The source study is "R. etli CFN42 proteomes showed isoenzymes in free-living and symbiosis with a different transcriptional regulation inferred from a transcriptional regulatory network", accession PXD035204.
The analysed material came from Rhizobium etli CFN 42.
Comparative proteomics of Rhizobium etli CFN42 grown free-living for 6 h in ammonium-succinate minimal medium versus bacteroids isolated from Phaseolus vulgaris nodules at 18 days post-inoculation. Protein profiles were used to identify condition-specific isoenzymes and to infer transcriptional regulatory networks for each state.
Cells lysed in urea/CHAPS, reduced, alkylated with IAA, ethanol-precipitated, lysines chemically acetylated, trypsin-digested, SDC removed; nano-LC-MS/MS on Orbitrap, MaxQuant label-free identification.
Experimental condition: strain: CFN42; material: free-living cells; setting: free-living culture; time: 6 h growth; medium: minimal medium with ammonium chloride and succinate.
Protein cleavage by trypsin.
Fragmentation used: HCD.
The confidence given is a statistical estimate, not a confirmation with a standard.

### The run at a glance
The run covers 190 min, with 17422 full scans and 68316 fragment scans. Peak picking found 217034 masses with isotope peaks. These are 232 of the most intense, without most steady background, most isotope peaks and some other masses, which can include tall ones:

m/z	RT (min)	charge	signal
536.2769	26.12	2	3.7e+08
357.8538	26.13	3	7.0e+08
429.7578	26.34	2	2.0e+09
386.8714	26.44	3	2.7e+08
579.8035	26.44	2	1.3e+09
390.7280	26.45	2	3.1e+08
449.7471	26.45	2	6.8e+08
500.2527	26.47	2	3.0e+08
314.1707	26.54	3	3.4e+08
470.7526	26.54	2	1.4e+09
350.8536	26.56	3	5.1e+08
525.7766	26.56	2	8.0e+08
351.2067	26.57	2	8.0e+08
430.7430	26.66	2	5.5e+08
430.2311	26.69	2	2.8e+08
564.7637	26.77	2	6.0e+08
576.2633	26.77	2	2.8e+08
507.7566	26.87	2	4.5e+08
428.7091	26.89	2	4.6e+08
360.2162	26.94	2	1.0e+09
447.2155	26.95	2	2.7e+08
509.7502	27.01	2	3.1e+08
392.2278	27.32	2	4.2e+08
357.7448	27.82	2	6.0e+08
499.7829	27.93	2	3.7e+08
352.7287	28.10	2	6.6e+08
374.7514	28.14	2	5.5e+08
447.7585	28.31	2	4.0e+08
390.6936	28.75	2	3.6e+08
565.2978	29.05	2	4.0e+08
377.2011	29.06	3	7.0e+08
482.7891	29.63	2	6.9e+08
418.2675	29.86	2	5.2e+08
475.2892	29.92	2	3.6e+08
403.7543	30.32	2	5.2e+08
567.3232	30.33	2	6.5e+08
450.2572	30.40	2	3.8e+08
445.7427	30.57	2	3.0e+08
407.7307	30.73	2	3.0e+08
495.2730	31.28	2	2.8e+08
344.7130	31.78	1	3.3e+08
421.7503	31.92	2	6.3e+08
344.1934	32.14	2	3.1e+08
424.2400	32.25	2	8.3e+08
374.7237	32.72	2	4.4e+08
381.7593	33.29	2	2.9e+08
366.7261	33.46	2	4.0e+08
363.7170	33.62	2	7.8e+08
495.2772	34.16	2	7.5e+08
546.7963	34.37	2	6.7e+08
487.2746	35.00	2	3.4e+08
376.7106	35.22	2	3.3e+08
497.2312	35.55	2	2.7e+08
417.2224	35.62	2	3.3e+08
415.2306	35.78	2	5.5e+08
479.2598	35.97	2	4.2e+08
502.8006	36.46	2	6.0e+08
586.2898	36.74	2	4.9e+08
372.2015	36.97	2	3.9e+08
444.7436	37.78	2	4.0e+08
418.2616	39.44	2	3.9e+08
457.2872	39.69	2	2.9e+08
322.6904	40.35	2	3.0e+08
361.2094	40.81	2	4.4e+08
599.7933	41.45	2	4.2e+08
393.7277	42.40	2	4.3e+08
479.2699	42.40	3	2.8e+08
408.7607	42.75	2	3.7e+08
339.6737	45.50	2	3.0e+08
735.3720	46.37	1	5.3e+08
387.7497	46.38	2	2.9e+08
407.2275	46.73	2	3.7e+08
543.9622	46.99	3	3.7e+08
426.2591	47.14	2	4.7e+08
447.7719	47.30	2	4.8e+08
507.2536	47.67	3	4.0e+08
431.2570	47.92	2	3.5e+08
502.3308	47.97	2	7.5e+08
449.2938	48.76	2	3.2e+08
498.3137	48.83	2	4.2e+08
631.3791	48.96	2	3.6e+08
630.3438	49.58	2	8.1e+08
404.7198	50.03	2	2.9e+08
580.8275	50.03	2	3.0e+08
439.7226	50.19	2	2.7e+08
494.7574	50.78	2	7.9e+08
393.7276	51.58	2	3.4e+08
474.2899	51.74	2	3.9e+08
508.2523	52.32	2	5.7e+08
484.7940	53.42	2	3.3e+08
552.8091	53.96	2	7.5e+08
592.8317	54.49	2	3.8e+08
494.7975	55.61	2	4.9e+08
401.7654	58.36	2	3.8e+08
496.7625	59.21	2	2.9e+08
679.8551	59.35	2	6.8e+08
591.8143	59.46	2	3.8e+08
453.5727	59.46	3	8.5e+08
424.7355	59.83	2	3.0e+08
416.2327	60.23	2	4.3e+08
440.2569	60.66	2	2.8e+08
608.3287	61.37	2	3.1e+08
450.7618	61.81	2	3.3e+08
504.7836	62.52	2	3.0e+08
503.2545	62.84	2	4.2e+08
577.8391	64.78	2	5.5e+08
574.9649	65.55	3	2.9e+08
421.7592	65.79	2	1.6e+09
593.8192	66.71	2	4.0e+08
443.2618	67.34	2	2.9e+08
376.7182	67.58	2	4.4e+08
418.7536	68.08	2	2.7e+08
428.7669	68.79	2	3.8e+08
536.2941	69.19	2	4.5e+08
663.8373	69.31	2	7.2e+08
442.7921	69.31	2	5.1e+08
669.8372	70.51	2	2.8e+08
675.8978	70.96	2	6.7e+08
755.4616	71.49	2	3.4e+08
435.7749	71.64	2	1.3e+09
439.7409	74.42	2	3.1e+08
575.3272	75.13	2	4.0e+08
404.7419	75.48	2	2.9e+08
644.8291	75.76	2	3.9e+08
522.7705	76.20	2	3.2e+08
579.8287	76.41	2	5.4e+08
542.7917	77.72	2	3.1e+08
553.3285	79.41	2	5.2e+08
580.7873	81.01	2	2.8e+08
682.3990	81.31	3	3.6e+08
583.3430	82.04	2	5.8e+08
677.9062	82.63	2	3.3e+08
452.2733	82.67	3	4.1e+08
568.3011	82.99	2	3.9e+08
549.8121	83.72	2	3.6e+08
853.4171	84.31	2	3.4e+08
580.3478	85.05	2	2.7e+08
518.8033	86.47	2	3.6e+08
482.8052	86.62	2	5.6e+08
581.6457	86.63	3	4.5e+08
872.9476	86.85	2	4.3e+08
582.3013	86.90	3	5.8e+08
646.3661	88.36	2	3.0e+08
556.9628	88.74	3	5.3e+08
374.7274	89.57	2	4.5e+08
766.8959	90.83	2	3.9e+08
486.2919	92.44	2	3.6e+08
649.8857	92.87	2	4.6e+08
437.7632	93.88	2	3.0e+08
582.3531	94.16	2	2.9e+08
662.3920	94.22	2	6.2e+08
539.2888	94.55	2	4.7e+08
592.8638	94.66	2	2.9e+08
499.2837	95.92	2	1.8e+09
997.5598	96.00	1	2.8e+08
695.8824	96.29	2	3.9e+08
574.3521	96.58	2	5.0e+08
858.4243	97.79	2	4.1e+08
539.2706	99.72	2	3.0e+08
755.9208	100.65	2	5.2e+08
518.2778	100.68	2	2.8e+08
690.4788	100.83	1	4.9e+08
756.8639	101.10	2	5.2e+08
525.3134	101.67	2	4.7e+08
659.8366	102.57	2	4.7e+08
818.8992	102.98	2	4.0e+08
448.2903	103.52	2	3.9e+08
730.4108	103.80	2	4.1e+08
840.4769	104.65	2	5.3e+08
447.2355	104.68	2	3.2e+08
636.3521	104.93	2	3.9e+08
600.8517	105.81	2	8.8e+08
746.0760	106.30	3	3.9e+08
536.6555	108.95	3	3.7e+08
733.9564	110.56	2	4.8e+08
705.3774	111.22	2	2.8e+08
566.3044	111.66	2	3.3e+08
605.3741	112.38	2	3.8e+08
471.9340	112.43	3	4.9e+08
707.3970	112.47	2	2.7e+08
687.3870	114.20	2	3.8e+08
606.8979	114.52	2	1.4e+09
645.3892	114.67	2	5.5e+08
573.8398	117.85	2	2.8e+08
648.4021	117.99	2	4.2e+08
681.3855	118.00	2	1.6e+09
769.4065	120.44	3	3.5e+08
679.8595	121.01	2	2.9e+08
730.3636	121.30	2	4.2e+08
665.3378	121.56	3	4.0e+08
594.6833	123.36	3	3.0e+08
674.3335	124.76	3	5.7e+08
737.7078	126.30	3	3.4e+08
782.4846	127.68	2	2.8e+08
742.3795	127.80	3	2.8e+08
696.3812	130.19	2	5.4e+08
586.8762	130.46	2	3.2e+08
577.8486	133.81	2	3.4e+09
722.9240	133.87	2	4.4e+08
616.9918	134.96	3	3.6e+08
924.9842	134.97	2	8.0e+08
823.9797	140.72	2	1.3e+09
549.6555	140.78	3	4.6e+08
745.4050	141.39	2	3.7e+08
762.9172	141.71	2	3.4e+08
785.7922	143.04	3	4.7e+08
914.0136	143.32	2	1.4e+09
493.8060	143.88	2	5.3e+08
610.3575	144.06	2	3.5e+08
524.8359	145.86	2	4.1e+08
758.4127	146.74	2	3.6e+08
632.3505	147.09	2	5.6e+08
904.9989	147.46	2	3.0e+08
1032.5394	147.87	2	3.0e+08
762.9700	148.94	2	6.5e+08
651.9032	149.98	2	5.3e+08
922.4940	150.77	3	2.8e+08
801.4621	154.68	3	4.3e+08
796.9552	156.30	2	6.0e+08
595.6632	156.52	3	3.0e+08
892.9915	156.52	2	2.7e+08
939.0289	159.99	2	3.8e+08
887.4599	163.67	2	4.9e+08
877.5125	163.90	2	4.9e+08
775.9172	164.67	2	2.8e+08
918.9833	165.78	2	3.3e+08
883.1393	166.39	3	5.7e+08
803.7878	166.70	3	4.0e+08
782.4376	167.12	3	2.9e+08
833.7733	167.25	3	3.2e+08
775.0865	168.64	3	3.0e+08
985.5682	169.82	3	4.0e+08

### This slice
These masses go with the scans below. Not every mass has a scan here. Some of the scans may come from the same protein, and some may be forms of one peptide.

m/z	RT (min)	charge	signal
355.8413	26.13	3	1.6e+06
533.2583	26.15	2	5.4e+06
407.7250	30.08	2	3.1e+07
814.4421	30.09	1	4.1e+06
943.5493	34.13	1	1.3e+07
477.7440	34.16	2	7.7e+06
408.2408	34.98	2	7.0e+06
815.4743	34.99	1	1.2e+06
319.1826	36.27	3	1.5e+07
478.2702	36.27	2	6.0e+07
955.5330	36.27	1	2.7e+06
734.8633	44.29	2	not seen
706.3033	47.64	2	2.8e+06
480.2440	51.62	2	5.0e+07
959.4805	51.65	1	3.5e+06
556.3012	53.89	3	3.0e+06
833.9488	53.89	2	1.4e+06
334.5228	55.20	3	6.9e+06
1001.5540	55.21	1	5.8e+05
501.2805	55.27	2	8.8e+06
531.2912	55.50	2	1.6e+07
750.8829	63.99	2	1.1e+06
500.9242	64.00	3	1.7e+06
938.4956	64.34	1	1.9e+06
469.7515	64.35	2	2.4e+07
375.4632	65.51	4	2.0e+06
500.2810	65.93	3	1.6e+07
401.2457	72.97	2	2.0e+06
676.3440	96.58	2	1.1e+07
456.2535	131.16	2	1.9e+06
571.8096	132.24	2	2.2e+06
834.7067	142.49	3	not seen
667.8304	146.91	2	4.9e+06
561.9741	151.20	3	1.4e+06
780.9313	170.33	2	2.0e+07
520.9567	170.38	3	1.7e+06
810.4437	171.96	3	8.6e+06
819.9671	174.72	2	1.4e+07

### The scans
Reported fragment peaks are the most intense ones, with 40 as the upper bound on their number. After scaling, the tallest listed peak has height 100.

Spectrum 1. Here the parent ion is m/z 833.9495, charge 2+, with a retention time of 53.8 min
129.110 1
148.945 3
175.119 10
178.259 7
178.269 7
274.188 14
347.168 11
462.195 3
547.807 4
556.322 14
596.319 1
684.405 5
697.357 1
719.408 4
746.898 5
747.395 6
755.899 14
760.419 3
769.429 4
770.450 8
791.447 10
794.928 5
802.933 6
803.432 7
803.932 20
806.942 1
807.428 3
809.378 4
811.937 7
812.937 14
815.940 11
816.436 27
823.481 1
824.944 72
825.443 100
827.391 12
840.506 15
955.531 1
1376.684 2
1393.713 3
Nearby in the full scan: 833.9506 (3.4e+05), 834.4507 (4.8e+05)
Interpretation: EITPDRDRPIAEVR
P(correct): 0.99
Source protein: Parvulin-like PPIase (ppiD1, Q2K881)
Marked peaks: 175.119: y1 +R, 274.188: y2 +V, 684.405: y6, 840.506: y7 +R, 955.531: y8 +D, 556.322: y9^2+ +R, 769.429: y13^2+, 827.391: b7, 1393.713: b12, 697.357: b12^2+, 746.898: b13^2+ +V, 823.481: y7-17, 547.807: y9-17^2+, 760.419: y13-18^2+, 809.378: b7-18, 1376.684: b12-17, 824.944: precursor-18^2+, 825.443: precursor-17^2+, 747.395: b13^2+ isotope

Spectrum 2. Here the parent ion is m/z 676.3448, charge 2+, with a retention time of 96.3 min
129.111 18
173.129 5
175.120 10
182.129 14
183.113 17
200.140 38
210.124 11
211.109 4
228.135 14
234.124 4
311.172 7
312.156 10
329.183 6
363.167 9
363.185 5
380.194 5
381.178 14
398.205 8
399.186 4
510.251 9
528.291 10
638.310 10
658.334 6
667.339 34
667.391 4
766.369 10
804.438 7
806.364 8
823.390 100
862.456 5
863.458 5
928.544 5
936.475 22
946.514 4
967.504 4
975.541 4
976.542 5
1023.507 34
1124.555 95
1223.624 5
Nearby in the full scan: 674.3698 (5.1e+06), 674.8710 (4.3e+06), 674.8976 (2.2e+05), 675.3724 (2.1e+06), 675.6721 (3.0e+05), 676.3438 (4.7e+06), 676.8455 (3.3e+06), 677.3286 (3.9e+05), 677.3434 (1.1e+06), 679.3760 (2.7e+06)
Interpretation: QVTSIGQQFGMR
P(correct): 0.99
Source protein: Parvulin-like PPIase (ppiD1, Q2K881)
Marked peaks: 175.120: y1 +R, 363.185: y3 +GM, 510.251: y4 +F, 638.310: y5 +Q, 766.369: y6 +Q, 823.390: y7 +G, 936.475: y8 +I, 1023.507: y9 +S, 1124.555: y10 +T, 1223.624: y11 +V, 228.135: b2 +QV, 329.183: b3 +T, 806.364: y7-17, 210.124: b2-18, 211.109: b2-17, 311.172: b3-18, 312.156: b3-17, 398.205: b4-18, 399.186: b4-17, 200.140: a2, 667.339: precursor-18^2+

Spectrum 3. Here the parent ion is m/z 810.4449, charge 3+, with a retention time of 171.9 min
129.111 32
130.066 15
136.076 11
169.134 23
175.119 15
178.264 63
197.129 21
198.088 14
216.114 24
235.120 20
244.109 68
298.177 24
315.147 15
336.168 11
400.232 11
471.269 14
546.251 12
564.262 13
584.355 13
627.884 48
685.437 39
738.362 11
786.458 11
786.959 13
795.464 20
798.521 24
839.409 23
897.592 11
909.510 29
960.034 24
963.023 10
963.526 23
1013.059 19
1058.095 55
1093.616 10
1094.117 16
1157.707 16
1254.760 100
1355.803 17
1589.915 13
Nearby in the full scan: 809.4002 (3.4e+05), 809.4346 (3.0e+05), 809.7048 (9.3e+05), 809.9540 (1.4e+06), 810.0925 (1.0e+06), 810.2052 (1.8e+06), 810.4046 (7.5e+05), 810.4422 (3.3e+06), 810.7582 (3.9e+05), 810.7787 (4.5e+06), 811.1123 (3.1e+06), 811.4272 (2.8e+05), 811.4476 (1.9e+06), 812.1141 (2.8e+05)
Interpretation: GWAPVTPMPHTPPYVLGLINLR
P(correct): 0.99
Source protein: Chemotaxis signal transduction protein (cheW2, Q2K6D7)
Marked peaks: 175.119: y1 +R, 685.437: y6, 798.521: y7 +L, 897.592: y8 +V, 1157.707: y10 +PY, 1254.760: y11 +P, 627.884: y11^2+, 1355.803: y12 +T, 1589.915: y14 +PH, 795.464: y14^2+, 909.510: y16^2+ +PM, 960.034: y17^2+ +T, 1058.095: y19^2+ +PV, 1093.616: y20^2+ +A, 244.109: b2 +GW, 315.147: b3 +A, 786.458: y14-18^2+, 216.114: a2, 169.134: PV-28 internal, 197.129: PV internal, 235.120: PH internal, 298.177: PVT internal, 336.168: PHT internal, 564.262: PMPHT internal, 136.076: imm(Y), 786.959: y14-18^2+ isotope, 1094.117: y20^2+ isotope

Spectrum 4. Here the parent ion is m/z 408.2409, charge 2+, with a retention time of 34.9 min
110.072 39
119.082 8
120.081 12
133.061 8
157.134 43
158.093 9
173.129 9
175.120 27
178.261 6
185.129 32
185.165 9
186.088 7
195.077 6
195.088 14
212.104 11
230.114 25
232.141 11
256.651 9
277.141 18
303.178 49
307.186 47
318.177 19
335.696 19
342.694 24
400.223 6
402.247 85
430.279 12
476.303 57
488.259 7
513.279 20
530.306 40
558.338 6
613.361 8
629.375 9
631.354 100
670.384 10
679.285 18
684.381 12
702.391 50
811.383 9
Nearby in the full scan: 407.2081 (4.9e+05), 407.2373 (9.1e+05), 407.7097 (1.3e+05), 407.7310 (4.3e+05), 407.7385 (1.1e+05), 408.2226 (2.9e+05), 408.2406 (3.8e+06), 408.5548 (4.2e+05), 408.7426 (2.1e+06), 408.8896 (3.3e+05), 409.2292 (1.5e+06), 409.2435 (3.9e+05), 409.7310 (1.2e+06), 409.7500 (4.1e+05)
Interpretation: LATQVAGR
P(correct): 0.99
Source protein: Probable sugar ABC transporter, substrate-binding protein (RHE_CH00082, Q2KE28)
Marked peaks: 175.120: y1 +R, 232.141: y2 +G, 303.178: y3 +A, 402.247: y4 +V, 530.306: y5 +Q, 631.354: y6 +T, 702.391: y7 +A, 185.129: b2 +LA, 158.093: y1-17, 513.279: y5-17, 684.381: y7-18, 342.694: y7-18^2+, 157.134: a2, 212.104: TQ-18 internal, 230.114: TQ internal, 400.223: ATQV internal

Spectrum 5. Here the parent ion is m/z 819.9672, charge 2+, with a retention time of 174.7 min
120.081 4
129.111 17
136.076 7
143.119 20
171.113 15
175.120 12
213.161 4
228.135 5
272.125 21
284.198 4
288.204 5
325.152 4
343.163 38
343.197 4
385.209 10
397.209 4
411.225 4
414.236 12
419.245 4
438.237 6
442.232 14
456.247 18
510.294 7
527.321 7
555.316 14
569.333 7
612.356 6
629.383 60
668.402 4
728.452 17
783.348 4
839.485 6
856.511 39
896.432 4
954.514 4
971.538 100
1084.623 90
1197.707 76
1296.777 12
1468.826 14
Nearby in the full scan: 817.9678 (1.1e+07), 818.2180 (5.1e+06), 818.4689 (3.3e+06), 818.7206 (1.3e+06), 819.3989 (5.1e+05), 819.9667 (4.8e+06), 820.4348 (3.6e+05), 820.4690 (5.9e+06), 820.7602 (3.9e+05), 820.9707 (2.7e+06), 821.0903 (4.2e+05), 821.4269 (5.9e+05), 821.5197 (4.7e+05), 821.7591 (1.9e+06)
Interpretation: AVGDVLIDQVPLMLR
P(correct): 0.99
Source protein: Hypothetical conserved protein (RHE_CH01961, Q2K8T9)
Marked peaks: 175.120: y1 +R, 288.204: y2 +L, 419.245: y3 +M, 629.383: y5 +PL, 728.452: y6 +V, 856.511: y7 +Q, 971.538: y8 +D, 1084.623: y9 +I, 1197.707: y10 +L, 1296.777: y11 +V, 1468.826: y13 +GD, 171.113: b2 +AV, 228.135: b3 +G, 343.163: b4 +D, 442.232: b5 +V, 555.316: b6 +L, 668.402: b7 +I, 612.356: y5-17, 839.485: y7-17, 954.514: y8-17, 325.152: b4-18, 143.119: a2, 414.236: a5, 527.321: a6, 213.161: VL internal, 272.125: VGD internal, 385.209: GDVL internal, 456.247: IDQV internal

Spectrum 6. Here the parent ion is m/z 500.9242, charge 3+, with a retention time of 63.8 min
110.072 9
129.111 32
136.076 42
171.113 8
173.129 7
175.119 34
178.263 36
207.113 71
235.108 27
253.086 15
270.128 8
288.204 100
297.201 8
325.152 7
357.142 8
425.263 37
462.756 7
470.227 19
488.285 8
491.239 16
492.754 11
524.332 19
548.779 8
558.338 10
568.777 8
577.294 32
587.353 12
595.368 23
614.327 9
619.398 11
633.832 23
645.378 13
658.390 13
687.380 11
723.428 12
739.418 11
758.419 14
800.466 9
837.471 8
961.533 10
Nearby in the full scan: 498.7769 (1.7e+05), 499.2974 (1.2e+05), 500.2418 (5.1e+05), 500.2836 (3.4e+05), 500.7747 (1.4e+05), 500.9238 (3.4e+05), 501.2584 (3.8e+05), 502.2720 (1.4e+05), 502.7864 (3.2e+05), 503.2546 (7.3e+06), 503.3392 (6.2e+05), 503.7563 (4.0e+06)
Interpretation: AYLGGDSNQAVHIR
P(correct): 0.99
Source protein: DNA polymerase III subunit alpha (dnaEch1, Q2K9R0)
Marked peaks: 175.119: y1 +R, 288.204: y2 +I, 425.263: y3 +H, 524.332: y4 +V, 595.368: y5 +A, 723.428: y6 +Q, 837.471: y7 +N, 462.756: y8^2+ +S, 548.779: y10^2+ +GD, 577.294: y11^2+ +G, 633.832: y12^2+ +L, 235.108: b2 +AY, 568.777: y11-17^2+, 207.113: a2, 171.113: LG internal, 110.072: imm(H), 136.076: imm(Y)

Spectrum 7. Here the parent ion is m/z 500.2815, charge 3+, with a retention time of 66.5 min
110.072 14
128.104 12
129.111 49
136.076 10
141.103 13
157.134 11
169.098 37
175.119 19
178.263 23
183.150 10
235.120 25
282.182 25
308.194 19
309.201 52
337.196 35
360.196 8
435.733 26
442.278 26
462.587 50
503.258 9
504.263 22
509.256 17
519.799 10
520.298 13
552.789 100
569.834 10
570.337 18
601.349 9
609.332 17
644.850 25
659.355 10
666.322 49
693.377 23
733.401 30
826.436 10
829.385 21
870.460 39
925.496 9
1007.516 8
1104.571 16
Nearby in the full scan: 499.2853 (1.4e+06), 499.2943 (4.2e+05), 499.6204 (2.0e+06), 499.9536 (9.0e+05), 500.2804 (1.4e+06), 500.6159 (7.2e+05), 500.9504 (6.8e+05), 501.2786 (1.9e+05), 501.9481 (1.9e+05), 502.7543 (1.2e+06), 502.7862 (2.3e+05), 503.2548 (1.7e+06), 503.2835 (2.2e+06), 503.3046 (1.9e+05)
Interpretation: LPAIPHHYQPAVR
P(correct): 0.60
Competing matches: IPAIPHHYQPAVR, probability 0.35
Source protein: Hypothetical conserved protein (RHE_CH01961, Q2K8T9)
Marked peaks (best match): 175.119: y1 +R, 442.278: y4 +PAV, 570.337: y5 +Q, 733.401: y6 +Y, 870.460: y7 +H, 435.733: y7^2+, 1007.516: y8 +H, 504.263: y8^2+, 1104.571: y9 +P, 552.789: y9^2+, 609.332: y10^2+ +I, 644.850: y11^2+ +A, 693.377: y12^2+ +P, 462.587: y12^3+, 282.182: b3 +LPA, 183.150: a2, 141.103: PA-28 internal, 169.098: PA internal, 235.120: PH internal, 110.072: imm(H), 136.076: imm(Y)

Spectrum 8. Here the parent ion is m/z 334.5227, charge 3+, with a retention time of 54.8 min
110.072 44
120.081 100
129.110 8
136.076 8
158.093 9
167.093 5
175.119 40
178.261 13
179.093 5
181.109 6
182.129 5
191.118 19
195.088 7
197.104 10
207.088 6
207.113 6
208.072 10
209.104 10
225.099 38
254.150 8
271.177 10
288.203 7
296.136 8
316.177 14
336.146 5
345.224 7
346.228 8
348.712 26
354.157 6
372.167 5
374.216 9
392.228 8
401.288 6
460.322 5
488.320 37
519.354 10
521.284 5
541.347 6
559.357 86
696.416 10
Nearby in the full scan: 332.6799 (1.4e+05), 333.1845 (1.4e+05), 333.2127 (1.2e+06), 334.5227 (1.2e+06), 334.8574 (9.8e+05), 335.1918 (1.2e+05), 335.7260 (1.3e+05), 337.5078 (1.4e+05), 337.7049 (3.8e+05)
Interpretation: AFSHASLLR
P(correct): 0.99
Source protein: Hypothetical conserved protein (RHE_CH01961, Q2K8T9)
Marked peaks: 175.119: y1 +R, 288.203: y2 +L, 401.288: y3 +L, 488.320: y4 +S, 559.357: y5 +A, 696.416: y6 +H, 348.712: y6^2+, 392.228: y7^2+ +S, 158.093: y1-17, 271.177: y2-17, 541.347: y5-18, 191.118: a2, 181.109: HA-28 internal, 197.104: SH-28 internal, 207.088: SH-18 internal, 209.104: HA internal, 225.099: SH internal, 296.136: SHA internal, 354.157: FSH-18 internal, 372.167: FSH internal, 110.072: imm(H), 120.081: imm(F)

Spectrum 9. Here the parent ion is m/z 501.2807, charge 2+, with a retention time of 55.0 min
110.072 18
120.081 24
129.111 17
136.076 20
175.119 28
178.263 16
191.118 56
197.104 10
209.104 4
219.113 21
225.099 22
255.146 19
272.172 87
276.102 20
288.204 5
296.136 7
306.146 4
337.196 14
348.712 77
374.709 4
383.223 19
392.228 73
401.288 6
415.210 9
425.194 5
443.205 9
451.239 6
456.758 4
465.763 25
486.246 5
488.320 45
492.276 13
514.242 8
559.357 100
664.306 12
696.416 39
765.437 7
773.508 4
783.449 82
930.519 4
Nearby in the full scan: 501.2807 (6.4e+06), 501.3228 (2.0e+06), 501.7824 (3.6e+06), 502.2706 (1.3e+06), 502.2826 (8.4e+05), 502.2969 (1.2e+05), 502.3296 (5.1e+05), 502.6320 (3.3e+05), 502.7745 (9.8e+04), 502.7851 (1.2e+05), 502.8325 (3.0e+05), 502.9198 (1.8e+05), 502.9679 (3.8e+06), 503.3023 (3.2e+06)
The same neutral mass as scan 8, in a different charge state and at about the same time. Shared peaks include scan 8's y1, y2, y3, y4, y5, y6, y6^2+ and y7^2+.
Interpretation: AFSHASLLR
P(correct): 0.99
Source protein: Hypothetical conserved protein (RHE_CH01961, Q2K8T9)
Marked peaks: 175.119: y1 +R, 288.204: y2 +L, 401.288: y3 +L, 488.320: y4 +S, 559.357: y5 +A, 696.416: y6 +H, 348.712: y6^2+, 783.449: y7 +S, 392.228: y7^2+, 930.519: y8 +F, 465.763: y8^2+, 219.113: b2 +AF, 306.146: b3 +S, 443.205: b4 +H, 514.242: b5 +A, 765.437: y7-18, 383.223: y7-18^2+, 456.758: y8-18^2+, 425.194: b4-18, 191.118: a2, 415.210: a4, 486.246: a5, 492.276: precursor-18^2+, 197.104: SH-28 internal, 209.104: HA internal, 225.099: SH internal, 296.136: SHA internal, 110.072: imm(H), 120.081: imm(F)

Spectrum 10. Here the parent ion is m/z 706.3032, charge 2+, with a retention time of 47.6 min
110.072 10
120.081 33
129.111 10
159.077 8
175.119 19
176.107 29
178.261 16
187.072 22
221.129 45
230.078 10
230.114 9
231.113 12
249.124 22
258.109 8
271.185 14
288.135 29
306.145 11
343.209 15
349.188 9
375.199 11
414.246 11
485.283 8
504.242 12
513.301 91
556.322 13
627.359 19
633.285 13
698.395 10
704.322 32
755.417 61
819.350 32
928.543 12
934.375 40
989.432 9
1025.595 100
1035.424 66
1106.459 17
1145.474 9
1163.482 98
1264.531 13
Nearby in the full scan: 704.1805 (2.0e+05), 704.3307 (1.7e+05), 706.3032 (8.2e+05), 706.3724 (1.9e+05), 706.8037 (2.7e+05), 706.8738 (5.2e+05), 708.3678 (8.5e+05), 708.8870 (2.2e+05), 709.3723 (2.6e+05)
Interpretation: FTGATDDAEEAER
P(correct): 0.99
Source protein: DNA polymerase III subunit alpha (dnaEch1, Q2K9R0)
Marked peaks: 175.119: y1 +R, 375.199: y3 +AE, 504.242: y4 +E, 633.285: y5 +E, 704.322: y6 +A, 819.350: y7 +D, 934.375: y8 +D, 1035.424: y9 +T, 1106.459: y10 +A, 1163.482: y11 +G, 1264.531: y12 +T, 249.124: b2 +FT, 306.145: b3 +G, 1145.474: y11-18, 231.113: b2-18, 288.135: b3-18, 221.129: a2, 159.077: TG internal, 187.072: DA internal, 230.114: TGA internal, 120.081: imm(F)

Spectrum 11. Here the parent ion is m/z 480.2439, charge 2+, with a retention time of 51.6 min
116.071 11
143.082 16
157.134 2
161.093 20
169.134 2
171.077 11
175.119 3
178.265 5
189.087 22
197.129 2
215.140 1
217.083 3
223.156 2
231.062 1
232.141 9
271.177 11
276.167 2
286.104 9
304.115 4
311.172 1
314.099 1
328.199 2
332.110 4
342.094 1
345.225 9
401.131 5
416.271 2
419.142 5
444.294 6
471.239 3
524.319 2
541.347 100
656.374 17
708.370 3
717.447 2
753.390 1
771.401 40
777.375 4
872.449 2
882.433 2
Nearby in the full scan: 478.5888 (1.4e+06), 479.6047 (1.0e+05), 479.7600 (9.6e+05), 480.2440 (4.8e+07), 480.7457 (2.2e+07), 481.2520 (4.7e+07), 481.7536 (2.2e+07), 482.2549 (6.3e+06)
Interpretation: STDDPVLGR
P(correct): 0.99
Source protein: Parvulin-like PPIase (ppiD1, Q2K881)
Marked peaks: 175.119: y1 +R, 232.141: y2 +G, 345.225: y3 +L, 444.294: y4 +V, 541.347: y5 +P, 271.177: y5^2+, 656.374: y6 +D, 771.401: y7 +D, 872.449: y8 +T, 189.087: b2 +ST, 304.115: b3 +D, 419.142: b4 +D, 328.199: y3-17, 524.319: y5-17, 753.390: y7-18, 171.077: b2-18, 286.104: b3-18, 401.131: b4-18, 161.093: a2, 471.239: precursor-18^2+, 169.134: PV-28 internal, 197.129: PV internal, 217.083: TD internal, 231.062: DD internal, 314.099: TDD-18 internal, 332.110: TDD internal

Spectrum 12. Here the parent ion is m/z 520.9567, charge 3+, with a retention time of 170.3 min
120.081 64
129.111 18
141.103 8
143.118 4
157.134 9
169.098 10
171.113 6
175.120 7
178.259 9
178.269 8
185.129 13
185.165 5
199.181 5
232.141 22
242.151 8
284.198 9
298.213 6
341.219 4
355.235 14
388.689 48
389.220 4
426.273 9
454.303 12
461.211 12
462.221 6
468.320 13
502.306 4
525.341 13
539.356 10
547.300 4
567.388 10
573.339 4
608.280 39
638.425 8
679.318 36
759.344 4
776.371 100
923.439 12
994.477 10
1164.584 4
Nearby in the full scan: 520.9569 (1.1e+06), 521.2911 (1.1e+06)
Interpretation: LAIVAVAFPAFNDGR
P(correct): 0.99
Source protein: Hypothetical conserved protein (RHE_CH01961, Q2K8T9)
Marked peaks: 175.120: y1 +R, 232.141: y2 +G, 461.211: y4 +ND, 608.280: y5 +F, 679.318: y6 +A, 776.371: y7 +P, 388.689: y7^2+, 923.439: y8 +F, 462.221: y8^2+, 994.477: y9 +A, 1164.584: y11 +AV, 185.129: b2 +LA, 298.213: b3 +I, 468.320: b5 +VA, 567.388: b6 +V, 638.425: b7 +A, 759.344: y7-17, 157.134: a2, 141.103: PA-28 internal, 143.118: VA-28 internal, 169.098: PA internal, 171.113: VA internal, 242.151: AVA internal, 284.198: AIV internal, 341.219: VAVA internal, 355.235: AIVA internal, 389.220: AVAF internal, 120.081: imm(F)

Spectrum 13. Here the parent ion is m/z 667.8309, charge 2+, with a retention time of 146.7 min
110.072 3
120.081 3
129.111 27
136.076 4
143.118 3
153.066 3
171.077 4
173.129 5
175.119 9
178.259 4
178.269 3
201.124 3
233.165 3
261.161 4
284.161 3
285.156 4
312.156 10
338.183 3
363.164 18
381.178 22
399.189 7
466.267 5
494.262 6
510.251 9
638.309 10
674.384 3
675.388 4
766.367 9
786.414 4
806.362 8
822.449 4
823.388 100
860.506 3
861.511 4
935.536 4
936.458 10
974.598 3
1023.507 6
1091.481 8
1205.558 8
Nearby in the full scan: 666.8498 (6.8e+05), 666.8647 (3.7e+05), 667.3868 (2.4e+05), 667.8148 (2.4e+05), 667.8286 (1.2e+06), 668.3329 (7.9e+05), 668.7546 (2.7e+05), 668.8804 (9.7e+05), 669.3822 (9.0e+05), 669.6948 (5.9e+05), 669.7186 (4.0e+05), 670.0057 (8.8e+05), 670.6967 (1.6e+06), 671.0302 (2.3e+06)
Against scan 2, this peptide measures about 17.03 Da lighter. The peaks in common include that scan's y1, y4, y5, y6, y7 and y9. Shifted by that mass: that scan's b3 to 312.156.
Interpretation: (-17.03)-QVTSIGQQFGMR
P(correct): 0.99
Source protein: Parvulin-like PPIase (ppiD1, Q2K881)
Marked peaks: 175.119: y1 +R, 510.251: y4 +FGM, 638.309: y5 +Q, 766.367: y6 +Q, 823.388: y7 +G, 1023.507: y9 +SI, 312.156: b3 +(-17.03)-QVT, 399.189: b4 +S, 806.362: y7-17, 381.178: b4-18, 494.262: b5-18, 284.161: a3, 173.129: VT-28 internal, 201.124: VT internal, 120.081: imm(F)

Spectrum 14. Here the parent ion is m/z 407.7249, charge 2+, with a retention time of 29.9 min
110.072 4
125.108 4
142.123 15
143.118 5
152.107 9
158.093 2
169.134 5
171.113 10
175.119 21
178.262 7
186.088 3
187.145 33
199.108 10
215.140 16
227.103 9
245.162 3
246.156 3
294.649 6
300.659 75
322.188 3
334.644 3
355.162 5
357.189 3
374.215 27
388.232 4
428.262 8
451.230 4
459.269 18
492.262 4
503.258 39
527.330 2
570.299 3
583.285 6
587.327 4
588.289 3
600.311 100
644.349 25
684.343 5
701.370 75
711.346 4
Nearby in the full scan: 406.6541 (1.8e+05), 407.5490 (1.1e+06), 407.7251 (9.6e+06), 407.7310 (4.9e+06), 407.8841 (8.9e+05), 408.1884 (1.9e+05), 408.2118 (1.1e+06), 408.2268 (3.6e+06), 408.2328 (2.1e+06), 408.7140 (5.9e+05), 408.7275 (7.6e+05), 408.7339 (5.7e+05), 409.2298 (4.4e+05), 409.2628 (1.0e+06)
Interpretation: LTPEQAR
P(correct): 0.99
Source protein: Parvulin-like PPIase (ppiD1, Q2K881)
Marked peaks: 175.119: y1 +R, 246.156: y2 +A, 374.215: y3 +Q, 503.258: y4 +E, 600.311: y5 +P, 300.659: y5^2+, 215.140: b2 +LT, 158.093: y1-17, 357.189: y3-17, 583.285: y5-17, 187.145: a2, 171.113: TP-28 internal, 199.108: TP internal, 227.103: PE internal, 355.162: PEQ internal

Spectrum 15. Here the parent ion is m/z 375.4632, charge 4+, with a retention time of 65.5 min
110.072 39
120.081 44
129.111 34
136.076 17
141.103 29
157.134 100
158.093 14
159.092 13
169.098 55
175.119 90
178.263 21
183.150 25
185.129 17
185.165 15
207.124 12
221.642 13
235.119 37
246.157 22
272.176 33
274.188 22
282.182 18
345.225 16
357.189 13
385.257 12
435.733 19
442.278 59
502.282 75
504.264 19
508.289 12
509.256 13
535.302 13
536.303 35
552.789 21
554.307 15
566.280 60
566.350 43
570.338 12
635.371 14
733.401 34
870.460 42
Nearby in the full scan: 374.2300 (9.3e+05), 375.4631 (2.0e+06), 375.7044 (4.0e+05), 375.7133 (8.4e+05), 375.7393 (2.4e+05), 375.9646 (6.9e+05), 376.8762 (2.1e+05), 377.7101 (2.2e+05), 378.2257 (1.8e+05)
Interpretation: LPAIPHHYQPAVR
P(correct): 0.60
Competing matches: IPAIPHHYQPAVR, probability 0.35
Source protein: Hypothetical conserved protein (RHE_CH01961, Q2K8T9)
Marked peaks (best match): 175.119: y1 +R, 274.188: y2 +V, 345.225: y3 +A, 442.278: y4 +P, 221.642: y4^2+, 570.338: y5 +Q, 733.401: y6 +Y, 870.460: y7 +H, 435.733: y7^2+, 504.264: y8^2+ +H, 552.789: y9^2+ +P, 282.182: b3 +LPA, 158.093: y1-17, 183.150: a2, 110.072: imm(H), 136.076: imm(Y)

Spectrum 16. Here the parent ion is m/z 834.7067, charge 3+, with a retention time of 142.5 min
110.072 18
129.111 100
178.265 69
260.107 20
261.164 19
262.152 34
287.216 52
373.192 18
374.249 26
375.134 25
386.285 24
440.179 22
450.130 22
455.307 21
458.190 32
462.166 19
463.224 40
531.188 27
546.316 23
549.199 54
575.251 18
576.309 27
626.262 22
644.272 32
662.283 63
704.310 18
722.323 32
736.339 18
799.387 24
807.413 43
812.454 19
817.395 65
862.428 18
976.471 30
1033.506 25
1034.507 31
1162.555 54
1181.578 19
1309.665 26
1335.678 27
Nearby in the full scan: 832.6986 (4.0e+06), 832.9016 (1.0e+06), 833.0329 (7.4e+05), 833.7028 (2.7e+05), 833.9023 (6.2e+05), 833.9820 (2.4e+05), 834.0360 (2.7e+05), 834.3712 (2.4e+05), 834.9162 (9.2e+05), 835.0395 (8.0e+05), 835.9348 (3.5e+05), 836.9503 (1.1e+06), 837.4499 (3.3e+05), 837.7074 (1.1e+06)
Interpretation: DDYDAHDALMAVAHNAIVSDDSR as its M+1 isotope
P(correct): 0.60
Source protein: DNA polymerase III subunit alpha (dnaEch1, Q2K9R0), if the peptide is right
Marked peaks: 262.152: y2 +SR, 862.428: y8, 976.471: y9 +N, 110.072: imm(H)

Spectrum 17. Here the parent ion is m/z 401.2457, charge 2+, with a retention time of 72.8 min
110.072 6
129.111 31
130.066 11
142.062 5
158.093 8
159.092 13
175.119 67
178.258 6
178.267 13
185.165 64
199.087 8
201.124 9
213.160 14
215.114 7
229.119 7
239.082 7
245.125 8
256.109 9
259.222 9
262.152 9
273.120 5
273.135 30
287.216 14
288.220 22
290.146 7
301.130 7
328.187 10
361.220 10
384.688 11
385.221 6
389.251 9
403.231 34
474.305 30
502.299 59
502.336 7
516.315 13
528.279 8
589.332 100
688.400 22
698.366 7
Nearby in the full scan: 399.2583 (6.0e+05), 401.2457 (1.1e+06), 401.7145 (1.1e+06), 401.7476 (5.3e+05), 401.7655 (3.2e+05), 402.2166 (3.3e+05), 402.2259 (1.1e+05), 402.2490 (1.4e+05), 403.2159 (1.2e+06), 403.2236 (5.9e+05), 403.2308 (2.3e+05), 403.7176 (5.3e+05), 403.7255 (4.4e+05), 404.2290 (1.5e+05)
Interpretation: LVDLVSR
P(correct): 0.98
Source protein: DNA polymerase III subunit alpha (dnaEch1, Q2K9R0)
Marked peaks: 175.119: y1 +R, 262.152: y2 +S, 361.220: y3 +V, 474.305: y4 +L, 589.332: y5 +D, 688.400: y6 +V, 213.160: b2 +LV, 328.187: b3 +D, 158.093: y1-17, 245.125: y2-17, 185.165: a2, 201.124: DL-28 internal, 229.119: DL internal

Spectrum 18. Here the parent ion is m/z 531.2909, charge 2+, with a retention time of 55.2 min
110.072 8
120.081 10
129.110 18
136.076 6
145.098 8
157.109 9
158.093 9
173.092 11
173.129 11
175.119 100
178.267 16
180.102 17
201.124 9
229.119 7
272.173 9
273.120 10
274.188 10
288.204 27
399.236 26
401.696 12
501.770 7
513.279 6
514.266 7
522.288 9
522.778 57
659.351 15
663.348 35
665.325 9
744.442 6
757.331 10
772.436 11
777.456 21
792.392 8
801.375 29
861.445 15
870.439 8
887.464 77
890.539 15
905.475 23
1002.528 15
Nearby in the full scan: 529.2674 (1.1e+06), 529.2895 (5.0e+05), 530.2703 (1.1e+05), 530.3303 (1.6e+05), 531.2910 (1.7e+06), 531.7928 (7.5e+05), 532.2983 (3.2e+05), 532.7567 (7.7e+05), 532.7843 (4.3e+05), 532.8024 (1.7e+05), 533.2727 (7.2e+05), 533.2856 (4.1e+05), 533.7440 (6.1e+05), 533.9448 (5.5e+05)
Interpretation: RLEPYLDR
P(correct): 0.99
Source protein: Hypothetical conserved protein (RHE_CH01961, Q2K8T9)
Marked peaks: 175.119: y1 +R, 663.348: y5, 792.392: y6 +E, 905.475: y7 +L, 399.236: b3 +RLE, 659.351: b5 +PY, 772.436: b6 +L, 887.464: b7 +D, 157.109: y1-18, 158.093: y1-17, 273.120: y2-17, 870.439: b7-17, 744.442: a6, 522.288: precursor-18^2+, 522.778: precursor-17^2+, 201.124: LD-28 internal, 229.119: LD internal, 136.076: imm(Y)

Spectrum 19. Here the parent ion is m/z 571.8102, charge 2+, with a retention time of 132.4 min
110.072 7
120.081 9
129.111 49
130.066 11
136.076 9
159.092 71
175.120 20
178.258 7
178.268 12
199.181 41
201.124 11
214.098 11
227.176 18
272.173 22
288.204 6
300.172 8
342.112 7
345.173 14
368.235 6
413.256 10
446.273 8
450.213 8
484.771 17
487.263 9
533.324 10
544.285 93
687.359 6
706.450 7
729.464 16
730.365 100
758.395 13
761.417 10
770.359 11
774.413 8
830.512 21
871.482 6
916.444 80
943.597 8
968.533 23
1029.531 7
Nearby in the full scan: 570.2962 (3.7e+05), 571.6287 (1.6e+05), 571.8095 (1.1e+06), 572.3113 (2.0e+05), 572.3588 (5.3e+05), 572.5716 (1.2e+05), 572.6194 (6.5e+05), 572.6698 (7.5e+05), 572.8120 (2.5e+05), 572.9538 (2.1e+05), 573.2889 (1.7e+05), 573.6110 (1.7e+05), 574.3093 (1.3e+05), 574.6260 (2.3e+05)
Interpretation: LLWWGSQPR
P(correct): 0.99
Source protein: Probable sugar ABC transporter, substrate-binding protein (RHE_CH00082, Q2KE28)
Marked peaks: 175.120: y1 +R, 272.173: y2 +P, 487.263: y4 +SQ, 544.285: y5 +G, 730.365: y6 +W, 916.444: y7 +W, 1029.531: y8 +L, 227.176: b2 +LL, 413.256: b3 +W, 450.213: y7-17^2+, 199.181: a2, 300.172: LW internal, 159.092: imm(W)

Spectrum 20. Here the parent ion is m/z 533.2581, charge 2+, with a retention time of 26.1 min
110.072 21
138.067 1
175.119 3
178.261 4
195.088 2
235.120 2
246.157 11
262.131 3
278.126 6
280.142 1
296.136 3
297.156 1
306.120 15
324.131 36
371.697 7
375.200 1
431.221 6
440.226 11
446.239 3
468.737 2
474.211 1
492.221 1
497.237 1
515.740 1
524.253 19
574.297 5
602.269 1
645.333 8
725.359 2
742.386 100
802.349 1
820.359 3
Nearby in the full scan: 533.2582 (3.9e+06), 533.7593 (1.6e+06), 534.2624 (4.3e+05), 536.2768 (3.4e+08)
Interpretation: EGHPAQAEAR
P(correct): 0.99
Source protein: DNA polymerase III subunit alpha (dnaEch1, Q2K9R0)
Marked peaks: 175.119: y1 +R, 246.157: y2 +A, 375.200: y3 +E, 446.239: y4 +A, 574.297: y5 +Q, 645.333: y6 +A, 742.386: y7 +P, 371.697: y7^2+, 440.226: y8^2+ +H, 468.737: y9^2+ +G, 324.131: b3 +EGH, 492.221: b5 +PA, 820.359: b8 +QAE, 725.359: y7-17, 431.221: y8-18^2+, 306.120: b3-18, 474.211: b5-18, 602.269: b6-18, 802.349: b8-18, 296.136: a3, 524.253: precursor-18^2+, 195.088: GH internal, 235.120: HP internal, 297.156: PAQ internal, 497.237: PAQAE internal, 110.072: imm(H)

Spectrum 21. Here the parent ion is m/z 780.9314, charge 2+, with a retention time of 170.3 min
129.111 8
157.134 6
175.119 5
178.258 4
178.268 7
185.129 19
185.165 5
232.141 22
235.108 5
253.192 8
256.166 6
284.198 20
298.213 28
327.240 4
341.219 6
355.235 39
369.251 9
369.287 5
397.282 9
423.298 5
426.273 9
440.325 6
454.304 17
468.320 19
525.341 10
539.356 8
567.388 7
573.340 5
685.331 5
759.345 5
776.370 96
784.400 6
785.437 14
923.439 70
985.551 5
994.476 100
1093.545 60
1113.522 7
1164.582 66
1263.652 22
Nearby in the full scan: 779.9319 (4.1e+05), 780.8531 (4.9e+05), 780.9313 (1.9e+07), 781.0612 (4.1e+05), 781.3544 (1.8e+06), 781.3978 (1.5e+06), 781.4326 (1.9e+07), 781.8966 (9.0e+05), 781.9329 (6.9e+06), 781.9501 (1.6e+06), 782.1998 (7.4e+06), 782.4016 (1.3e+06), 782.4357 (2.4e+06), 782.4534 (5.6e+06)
Same neutral mass as scan 12, at another charge and at about the same time. The peaks in common include scan 12's b5, b6, y1, y2, y7, y8, y9 and y11.
Interpretation: LAIVAVAFPAFNDGR
P(correct): 0.99
Source protein: Hypothetical conserved protein (RHE_CH01961, Q2K8T9)
Marked peaks: 175.119: y1 +R, 232.141: y2 +G, 776.370: y7, 923.439: y8 +F, 994.476: y9 +A, 1093.545: y10 +V, 1164.582: y11 +A, 1263.652: y12 +V, 185.129: b2 +LA, 298.213: b3 +I, 397.282: b4 +V, 468.320: b5 +A, 567.388: b6 +V, 759.345: y7-17, 157.134: a2, 369.287: a4, 440.325: a5, 284.198: AIV internal, 341.219: VAVA internal, 355.235: AIVA internal

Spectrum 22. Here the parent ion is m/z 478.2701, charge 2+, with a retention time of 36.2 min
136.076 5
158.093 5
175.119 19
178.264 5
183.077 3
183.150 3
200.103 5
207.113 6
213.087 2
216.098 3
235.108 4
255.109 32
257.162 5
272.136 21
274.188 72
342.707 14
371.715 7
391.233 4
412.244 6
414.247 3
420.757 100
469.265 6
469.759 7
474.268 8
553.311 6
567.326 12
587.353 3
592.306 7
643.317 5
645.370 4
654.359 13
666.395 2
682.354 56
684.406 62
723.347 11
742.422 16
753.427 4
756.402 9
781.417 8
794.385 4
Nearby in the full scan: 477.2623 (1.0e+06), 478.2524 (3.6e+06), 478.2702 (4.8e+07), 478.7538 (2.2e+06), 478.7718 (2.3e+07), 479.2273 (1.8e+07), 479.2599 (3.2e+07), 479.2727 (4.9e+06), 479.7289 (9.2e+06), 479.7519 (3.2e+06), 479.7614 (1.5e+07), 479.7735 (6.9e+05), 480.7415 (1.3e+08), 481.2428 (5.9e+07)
Relative to scan 1, the neutral mass is about 711.36 Da lighter. Recurring here: that scan's y1, y2 and y6. Moved by the same mass: that scan's b12 to 682.354 (b6 here).
Interpretation: DRPIAEVR
P(correct): 0.99
Source protein: Parvulin-like PPIase (ppiD1, Q2K881)
Marked peaks: 175.119: y1 +R, 274.188: y2 +V, 474.268: y4 +AE, 587.353: y5 +I, 684.406: y6 +P, 342.707: y6^2+, 420.757: y7^2+ +R, 272.136: b2 +DR, 553.311: b5 +PIA, 682.354: b6 +E, 781.417: b7 +V, 158.093: y1-17, 257.162: y2-17, 666.395: y6-18, 412.244: y7-17^2+, 255.109: b2-17, 654.359: a6, 753.427: a7, 469.265: precursor-18^2+, 469.759: precursor-17^2+

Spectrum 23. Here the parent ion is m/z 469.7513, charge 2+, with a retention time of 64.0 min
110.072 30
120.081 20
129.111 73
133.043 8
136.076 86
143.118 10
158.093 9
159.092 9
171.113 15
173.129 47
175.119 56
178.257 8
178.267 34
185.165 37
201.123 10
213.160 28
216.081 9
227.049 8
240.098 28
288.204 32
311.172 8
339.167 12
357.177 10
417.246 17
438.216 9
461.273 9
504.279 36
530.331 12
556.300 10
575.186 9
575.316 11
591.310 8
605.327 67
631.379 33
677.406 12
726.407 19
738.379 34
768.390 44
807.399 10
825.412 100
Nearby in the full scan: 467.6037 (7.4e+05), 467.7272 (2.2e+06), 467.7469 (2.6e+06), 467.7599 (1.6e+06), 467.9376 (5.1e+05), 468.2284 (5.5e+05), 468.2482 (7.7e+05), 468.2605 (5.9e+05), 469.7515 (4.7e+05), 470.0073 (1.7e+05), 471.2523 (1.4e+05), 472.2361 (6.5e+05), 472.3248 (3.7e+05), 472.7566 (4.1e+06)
Interpretation: LGYTSELR
P(correct): 0.99
Source protein: Hypothetical conserved protein (RHE_CH01961, Q2K8T9)
Marked peaks: 175.119: y1 +R, 288.204: y2 +L, 417.246: y3 +E, 504.279: y4 +S, 605.327: y5 +T, 768.390: y6 +Y, 825.412: y7 +G, 171.113: b2 +LG, 158.093: y1-17, 807.399: y7-18, 143.118: a2, 136.076: imm(Y)

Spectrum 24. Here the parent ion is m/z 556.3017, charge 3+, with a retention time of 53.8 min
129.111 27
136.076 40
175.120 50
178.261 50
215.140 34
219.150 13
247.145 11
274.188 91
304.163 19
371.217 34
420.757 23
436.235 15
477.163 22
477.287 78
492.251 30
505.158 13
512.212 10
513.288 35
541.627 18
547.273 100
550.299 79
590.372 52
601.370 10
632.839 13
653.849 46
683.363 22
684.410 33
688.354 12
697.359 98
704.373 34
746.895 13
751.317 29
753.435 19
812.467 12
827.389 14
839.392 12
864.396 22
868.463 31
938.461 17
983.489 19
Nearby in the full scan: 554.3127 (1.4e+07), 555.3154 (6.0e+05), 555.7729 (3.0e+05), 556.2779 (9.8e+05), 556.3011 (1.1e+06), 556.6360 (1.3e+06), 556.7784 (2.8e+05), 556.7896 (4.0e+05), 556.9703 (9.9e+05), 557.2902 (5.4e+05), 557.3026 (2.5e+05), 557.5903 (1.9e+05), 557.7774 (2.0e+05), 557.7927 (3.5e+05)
Same neutral mass as scan 1, in a different charge state and at about the same time. Recurring here: that scan's b7, b12^2+, b13^2+, y1, y2 and y6.
Interpretation: EITPDRDRPIAEVR
P(correct): 0.90
Source protein: Parvulin-like PPIase (ppiD1, Q2K881)
Marked peaks: 175.120: y1 +R, 274.188: y2 +V, 684.410: y6, 420.757: y7^2+ +R, 513.288: y13^3+, 827.389: b7, 983.489: b8 +R, 492.251: b8^2+, 632.839: b11^2+ +PIA, 697.359: b12^2+ +E, 746.895: b13^2+ +V, 653.849: y11-17^2+, 704.373: y12-17^2+, 688.354: b12-18^2+, 215.140: a2, 550.299: precursor-18^3+

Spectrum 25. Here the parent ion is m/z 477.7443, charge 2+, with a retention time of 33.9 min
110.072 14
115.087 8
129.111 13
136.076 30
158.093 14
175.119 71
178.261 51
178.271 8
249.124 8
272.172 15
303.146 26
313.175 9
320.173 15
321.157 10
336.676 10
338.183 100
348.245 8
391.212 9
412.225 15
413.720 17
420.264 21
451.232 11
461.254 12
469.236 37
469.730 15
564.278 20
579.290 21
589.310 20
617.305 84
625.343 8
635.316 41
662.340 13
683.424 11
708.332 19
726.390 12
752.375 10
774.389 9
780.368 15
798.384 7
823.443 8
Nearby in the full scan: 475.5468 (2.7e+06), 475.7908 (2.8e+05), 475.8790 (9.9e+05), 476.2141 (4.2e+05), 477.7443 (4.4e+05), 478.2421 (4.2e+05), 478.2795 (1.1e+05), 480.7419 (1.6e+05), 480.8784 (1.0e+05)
Interpretation: YRAPEYR
P(correct): 0.80
Source protein: Parvulin-like PPIase (ppiD1, Q2K881), if the peptide is right
Marked peaks: 175.119: y1 +R, 338.183: y2 +Y, 564.278: y4 +PE, 635.316: y5 +A, 320.173: b2 +YR, 391.212: b3 +A, 617.305: b5 +PE, 780.368: b6 +Y, 158.093: y1-17, 321.157: y2-17, 774.389: y6-17, 303.146: b2-17, 589.310: a5, 752.375: a6, 469.236: precursor-17^2+, 136.076: imm(Y)

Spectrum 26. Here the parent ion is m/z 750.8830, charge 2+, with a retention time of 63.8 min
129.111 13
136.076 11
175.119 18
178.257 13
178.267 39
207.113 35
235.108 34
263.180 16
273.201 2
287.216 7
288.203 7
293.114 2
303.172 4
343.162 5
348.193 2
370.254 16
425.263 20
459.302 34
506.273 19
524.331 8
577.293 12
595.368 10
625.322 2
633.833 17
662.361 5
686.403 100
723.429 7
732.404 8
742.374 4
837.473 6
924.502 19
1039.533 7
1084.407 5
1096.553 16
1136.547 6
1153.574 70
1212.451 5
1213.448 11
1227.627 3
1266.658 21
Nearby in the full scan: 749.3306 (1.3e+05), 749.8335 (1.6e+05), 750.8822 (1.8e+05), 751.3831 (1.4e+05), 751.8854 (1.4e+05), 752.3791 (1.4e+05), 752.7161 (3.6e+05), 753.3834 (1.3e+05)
Same neutral mass as scan 6, in a different charge state and at about the same time. The peaks in common include scan 6's y2, y3, y4, y5, y6, y7, y11^2+ and y12^2+.
Interpretation: AYLGGDSNQAVHIR
P(correct): 0.99
Source protein: DNA polymerase III subunit alpha (dnaEch1, Q2K9R0)
Marked peaks: 175.119: y1 +R, 288.203: y2 +I, 425.263: y3 +H, 524.331: y4 +V, 595.368: y5 +A, 723.429: y6 +Q, 837.473: y7 +N, 924.502: y8 +S, 1039.533: y9 +D, 1096.553: y10 +G, 1153.574: y11 +G, 577.293: y11^2+, 1266.658: y12 +L, 633.833: y12^2+, 235.108: b2 +AY, 348.193: b3 +L, 1136.547: y11-17, 625.322: y12-17^2+, 207.113: a2, 742.374: precursor-17^2+, 343.162: LGGD internal, 136.076: imm(Y)

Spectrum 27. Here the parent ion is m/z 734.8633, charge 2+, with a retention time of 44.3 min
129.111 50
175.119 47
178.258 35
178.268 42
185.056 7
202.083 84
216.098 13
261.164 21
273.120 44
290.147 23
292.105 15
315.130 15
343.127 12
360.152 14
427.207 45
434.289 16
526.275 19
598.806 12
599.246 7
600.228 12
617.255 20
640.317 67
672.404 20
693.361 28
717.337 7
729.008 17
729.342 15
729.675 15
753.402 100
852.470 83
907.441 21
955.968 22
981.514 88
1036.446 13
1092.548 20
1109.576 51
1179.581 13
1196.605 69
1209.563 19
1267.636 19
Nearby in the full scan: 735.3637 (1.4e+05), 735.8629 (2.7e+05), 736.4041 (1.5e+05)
Interpretation: SNASQEVINVHDR
P(correct): 0.99
Source protein: Parvulin-like PPIase (ppiD1, Q2K881)
Marked peaks: 175.119: y1 +R, 290.147: y2 +D, 427.207: y3 +H, 526.275: y4 +V, 640.317: y5 +N, 753.402: y6 +I, 852.470: y7 +V, 981.514: y8 +E, 1109.576: y9 +Q, 1196.605: y10 +S, 598.806: y10^2+, 1267.636: y11 +A, 202.083: b2 +SN, 273.120: b3 +A, 360.152: b4 +S, 617.255: b6 +QE, 1179.581: b11, 1092.548: y9-17, 185.056: b2-17, 343.127: b4-17, 599.246: b6-18, 600.228: b6-17, 216.098: SQ internal

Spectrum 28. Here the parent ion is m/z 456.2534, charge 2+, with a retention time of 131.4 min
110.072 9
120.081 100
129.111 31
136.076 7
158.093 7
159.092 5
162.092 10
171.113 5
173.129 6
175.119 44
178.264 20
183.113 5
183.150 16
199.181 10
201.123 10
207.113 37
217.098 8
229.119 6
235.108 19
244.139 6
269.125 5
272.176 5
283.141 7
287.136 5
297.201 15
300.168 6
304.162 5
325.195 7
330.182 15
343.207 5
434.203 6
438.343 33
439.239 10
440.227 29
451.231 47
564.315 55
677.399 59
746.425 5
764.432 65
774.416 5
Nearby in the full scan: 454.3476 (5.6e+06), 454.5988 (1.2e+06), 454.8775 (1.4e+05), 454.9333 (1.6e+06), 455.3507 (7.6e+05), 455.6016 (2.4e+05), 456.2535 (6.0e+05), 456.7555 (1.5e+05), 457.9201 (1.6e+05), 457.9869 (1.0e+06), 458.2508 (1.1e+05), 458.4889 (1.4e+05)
Interpretation: FSLLFER
P(correct): 0.99
Source protein: DNA polymerase III subunit alpha (dnaEch1, Q2K9R0)
Marked peaks: 175.119: y1 +R, 304.162: y2 +E, 451.231: y3 +F, 564.315: y4 +L, 677.399: y5 +L, 764.432: y6 +S, 235.108: b2 +FS, 158.093: y1-17, 287.136: y2-17, 434.203: y3-17, 746.425: y6-18, 217.098: b2-18, 330.182: b3-18, 207.113: a2, 173.129: SL-28 internal, 183.113: SL-18 internal, 201.123: SL internal, 120.081: imm(F)

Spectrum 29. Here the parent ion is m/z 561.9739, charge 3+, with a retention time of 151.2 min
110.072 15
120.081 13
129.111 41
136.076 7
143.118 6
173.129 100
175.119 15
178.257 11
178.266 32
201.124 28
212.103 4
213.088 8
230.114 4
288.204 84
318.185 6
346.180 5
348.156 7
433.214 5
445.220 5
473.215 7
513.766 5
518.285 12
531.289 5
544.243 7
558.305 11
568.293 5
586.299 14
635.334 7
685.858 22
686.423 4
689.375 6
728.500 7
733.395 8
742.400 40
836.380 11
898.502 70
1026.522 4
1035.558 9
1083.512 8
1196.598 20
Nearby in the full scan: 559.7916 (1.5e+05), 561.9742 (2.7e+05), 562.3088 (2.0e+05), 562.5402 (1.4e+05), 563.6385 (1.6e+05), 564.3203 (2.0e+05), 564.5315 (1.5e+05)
Interpretation: SILTSFHPDVLADIR
P(correct): 0.99
Source protein: Glycerophosphoryl diester phosphodiesterase protein (glpQ, Q2K6L7)
Marked peaks: 175.119: y1 +R, 288.204: y2 +I, 686.423: y6, 898.502: y8 +PD, 1035.558: y9 +H, 518.285: y9^2+, 635.334: y11^2+ +SF, 685.858: y12^2+ +T, 742.400: y13^2+ +L, 201.124: b2 +SI, 733.395: y13-18^2+, 173.129: a2, 213.088: PD internal, 473.215: TSFH internal, 110.072: imm(H), 120.081: imm(F)

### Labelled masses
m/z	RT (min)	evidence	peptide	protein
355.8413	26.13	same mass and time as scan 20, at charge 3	EGHPAQAEAR	dnaEch1
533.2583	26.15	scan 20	EGHPAQAEAR	dnaEch1
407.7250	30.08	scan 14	LTPEQAR	ppiD1
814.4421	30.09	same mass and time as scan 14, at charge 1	LTPEQAR	ppiD1
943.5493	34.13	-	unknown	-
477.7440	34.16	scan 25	YRAPEYR (uncertain)	ppiD1, if the peptide is right
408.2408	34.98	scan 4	LATQVAGR	Probable sugar ABC transporter, substrate-binding protein (Q2KE28)
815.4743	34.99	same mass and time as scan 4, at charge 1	LATQVAGR	Probable sugar ABC transporter, substrate-binding protein (Q2KE28)
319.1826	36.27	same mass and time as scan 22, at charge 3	DRPIAEVR	ppiD1
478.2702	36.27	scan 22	DRPIAEVR	ppiD1
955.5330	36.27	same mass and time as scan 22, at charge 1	DRPIAEVR	ppiD1
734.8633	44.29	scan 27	SNASQEVINVHDR	ppiD1
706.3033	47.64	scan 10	FTGATDDAEEAER	dnaEch1
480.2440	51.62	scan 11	STDDPVLGR	ppiD1
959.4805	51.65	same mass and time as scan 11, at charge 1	STDDPVLGR	ppiD1
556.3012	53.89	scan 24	EITPDRDRPIAEVR	ppiD1
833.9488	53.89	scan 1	EITPDRDRPIAEVR	ppiD1
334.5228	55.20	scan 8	AFSHASLLR	Hypothetical conserved protein (Q2K8T9)
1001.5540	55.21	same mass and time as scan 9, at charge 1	AFSHASLLR	Hypothetical conserved protein (Q2K8T9)
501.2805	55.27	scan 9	AFSHASLLR	Hypothetical conserved protein (Q2K8T9)
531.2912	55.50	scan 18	RLEPYLDR	Hypothetical conserved protein (Q2K8T9)
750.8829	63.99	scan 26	AYLGGDSNQAVHIR	dnaEch1
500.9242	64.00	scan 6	AYLGGDSNQAVHIR	dnaEch1
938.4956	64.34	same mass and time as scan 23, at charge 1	LGYTSELR	Hypothetical conserved protein (Q2K8T9)
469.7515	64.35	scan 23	LGYTSELR	Hypothetical conserved protein (Q2K8T9)
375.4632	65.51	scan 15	LPAIPHHYQPAVR (I or L uncertain)	Hypothetical conserved protein (Q2K8T9)
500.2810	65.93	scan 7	LPAIPHHYQPAVR (I or L uncertain)	Hypothetical conserved protein (Q2K8T9)
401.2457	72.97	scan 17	LVDLVSR	dnaEch1
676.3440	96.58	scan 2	QVTSIGQQFGMR	ppiD1
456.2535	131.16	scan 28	FSLLFER	dnaEch1
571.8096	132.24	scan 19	LLWWGSQPR	Probable sugar ABC transporter, substrate-binding protein (Q2KE28)
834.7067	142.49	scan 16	DDYDAHDALMAVAHNAIVSDDSR as its M+1 isotope (uncertain)	dnaEch1, if the peptide is right
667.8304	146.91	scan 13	(-17.03)-QVTSIGQQFGMR	ppiD1
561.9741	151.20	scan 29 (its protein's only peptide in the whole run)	SILTSFHPDVLADIR	glpQ (rests on one peptide)
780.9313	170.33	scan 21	LAIVAVAFPAFNDGR	Hypothetical conserved protein (Q2K8T9)
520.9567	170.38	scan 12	LAIVAVAFPAFNDGR	Hypothetical conserved protein (Q2K8T9)
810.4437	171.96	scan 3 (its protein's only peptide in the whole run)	GWAPVTPMPHTPPYVLGLINLR	cheW2 (rests on one peptide)
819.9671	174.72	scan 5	AVGDVLIDQVPLMLR	Hypothetical conserved protein (Q2K8T9)

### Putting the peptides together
- Scans 1, 2, 11, 13, 14, 22, 24 and 27: 6 peptides of Parvulin-like PPIase (ppiD1, Q2K881). These scans cover residues 79-97, 394-406, 485-498 and 551-559 of its 646 residues. Scan 25 may belong here too.
- Scans 4 and 19: 2 peptides of Probable sugar ABC transporter, substrate-binding protein (RHE_CH00082, Q2KE28). These scans cover residues 36-44 and 78-85 of its 428 residues.
- Scans 5, 7, 8, 9, 12, 15, 18, 21 and 23: 6 peptides of Hypothetical conserved protein (RHE_CH01961, Q2K8T9). These scans cover residues 62-93, 96-118 and 140-152 of its 170 residues.
- Scans 6, 10, 17, 20, 26 and 28: 5 peptides of DNA polymerase III subunit alpha (dnaEch1, Q2K9R0). These scans cover residues 121-141, 170-179, 304-316 and 411-417 of its 1165 residues. Scan 16 may belong here too.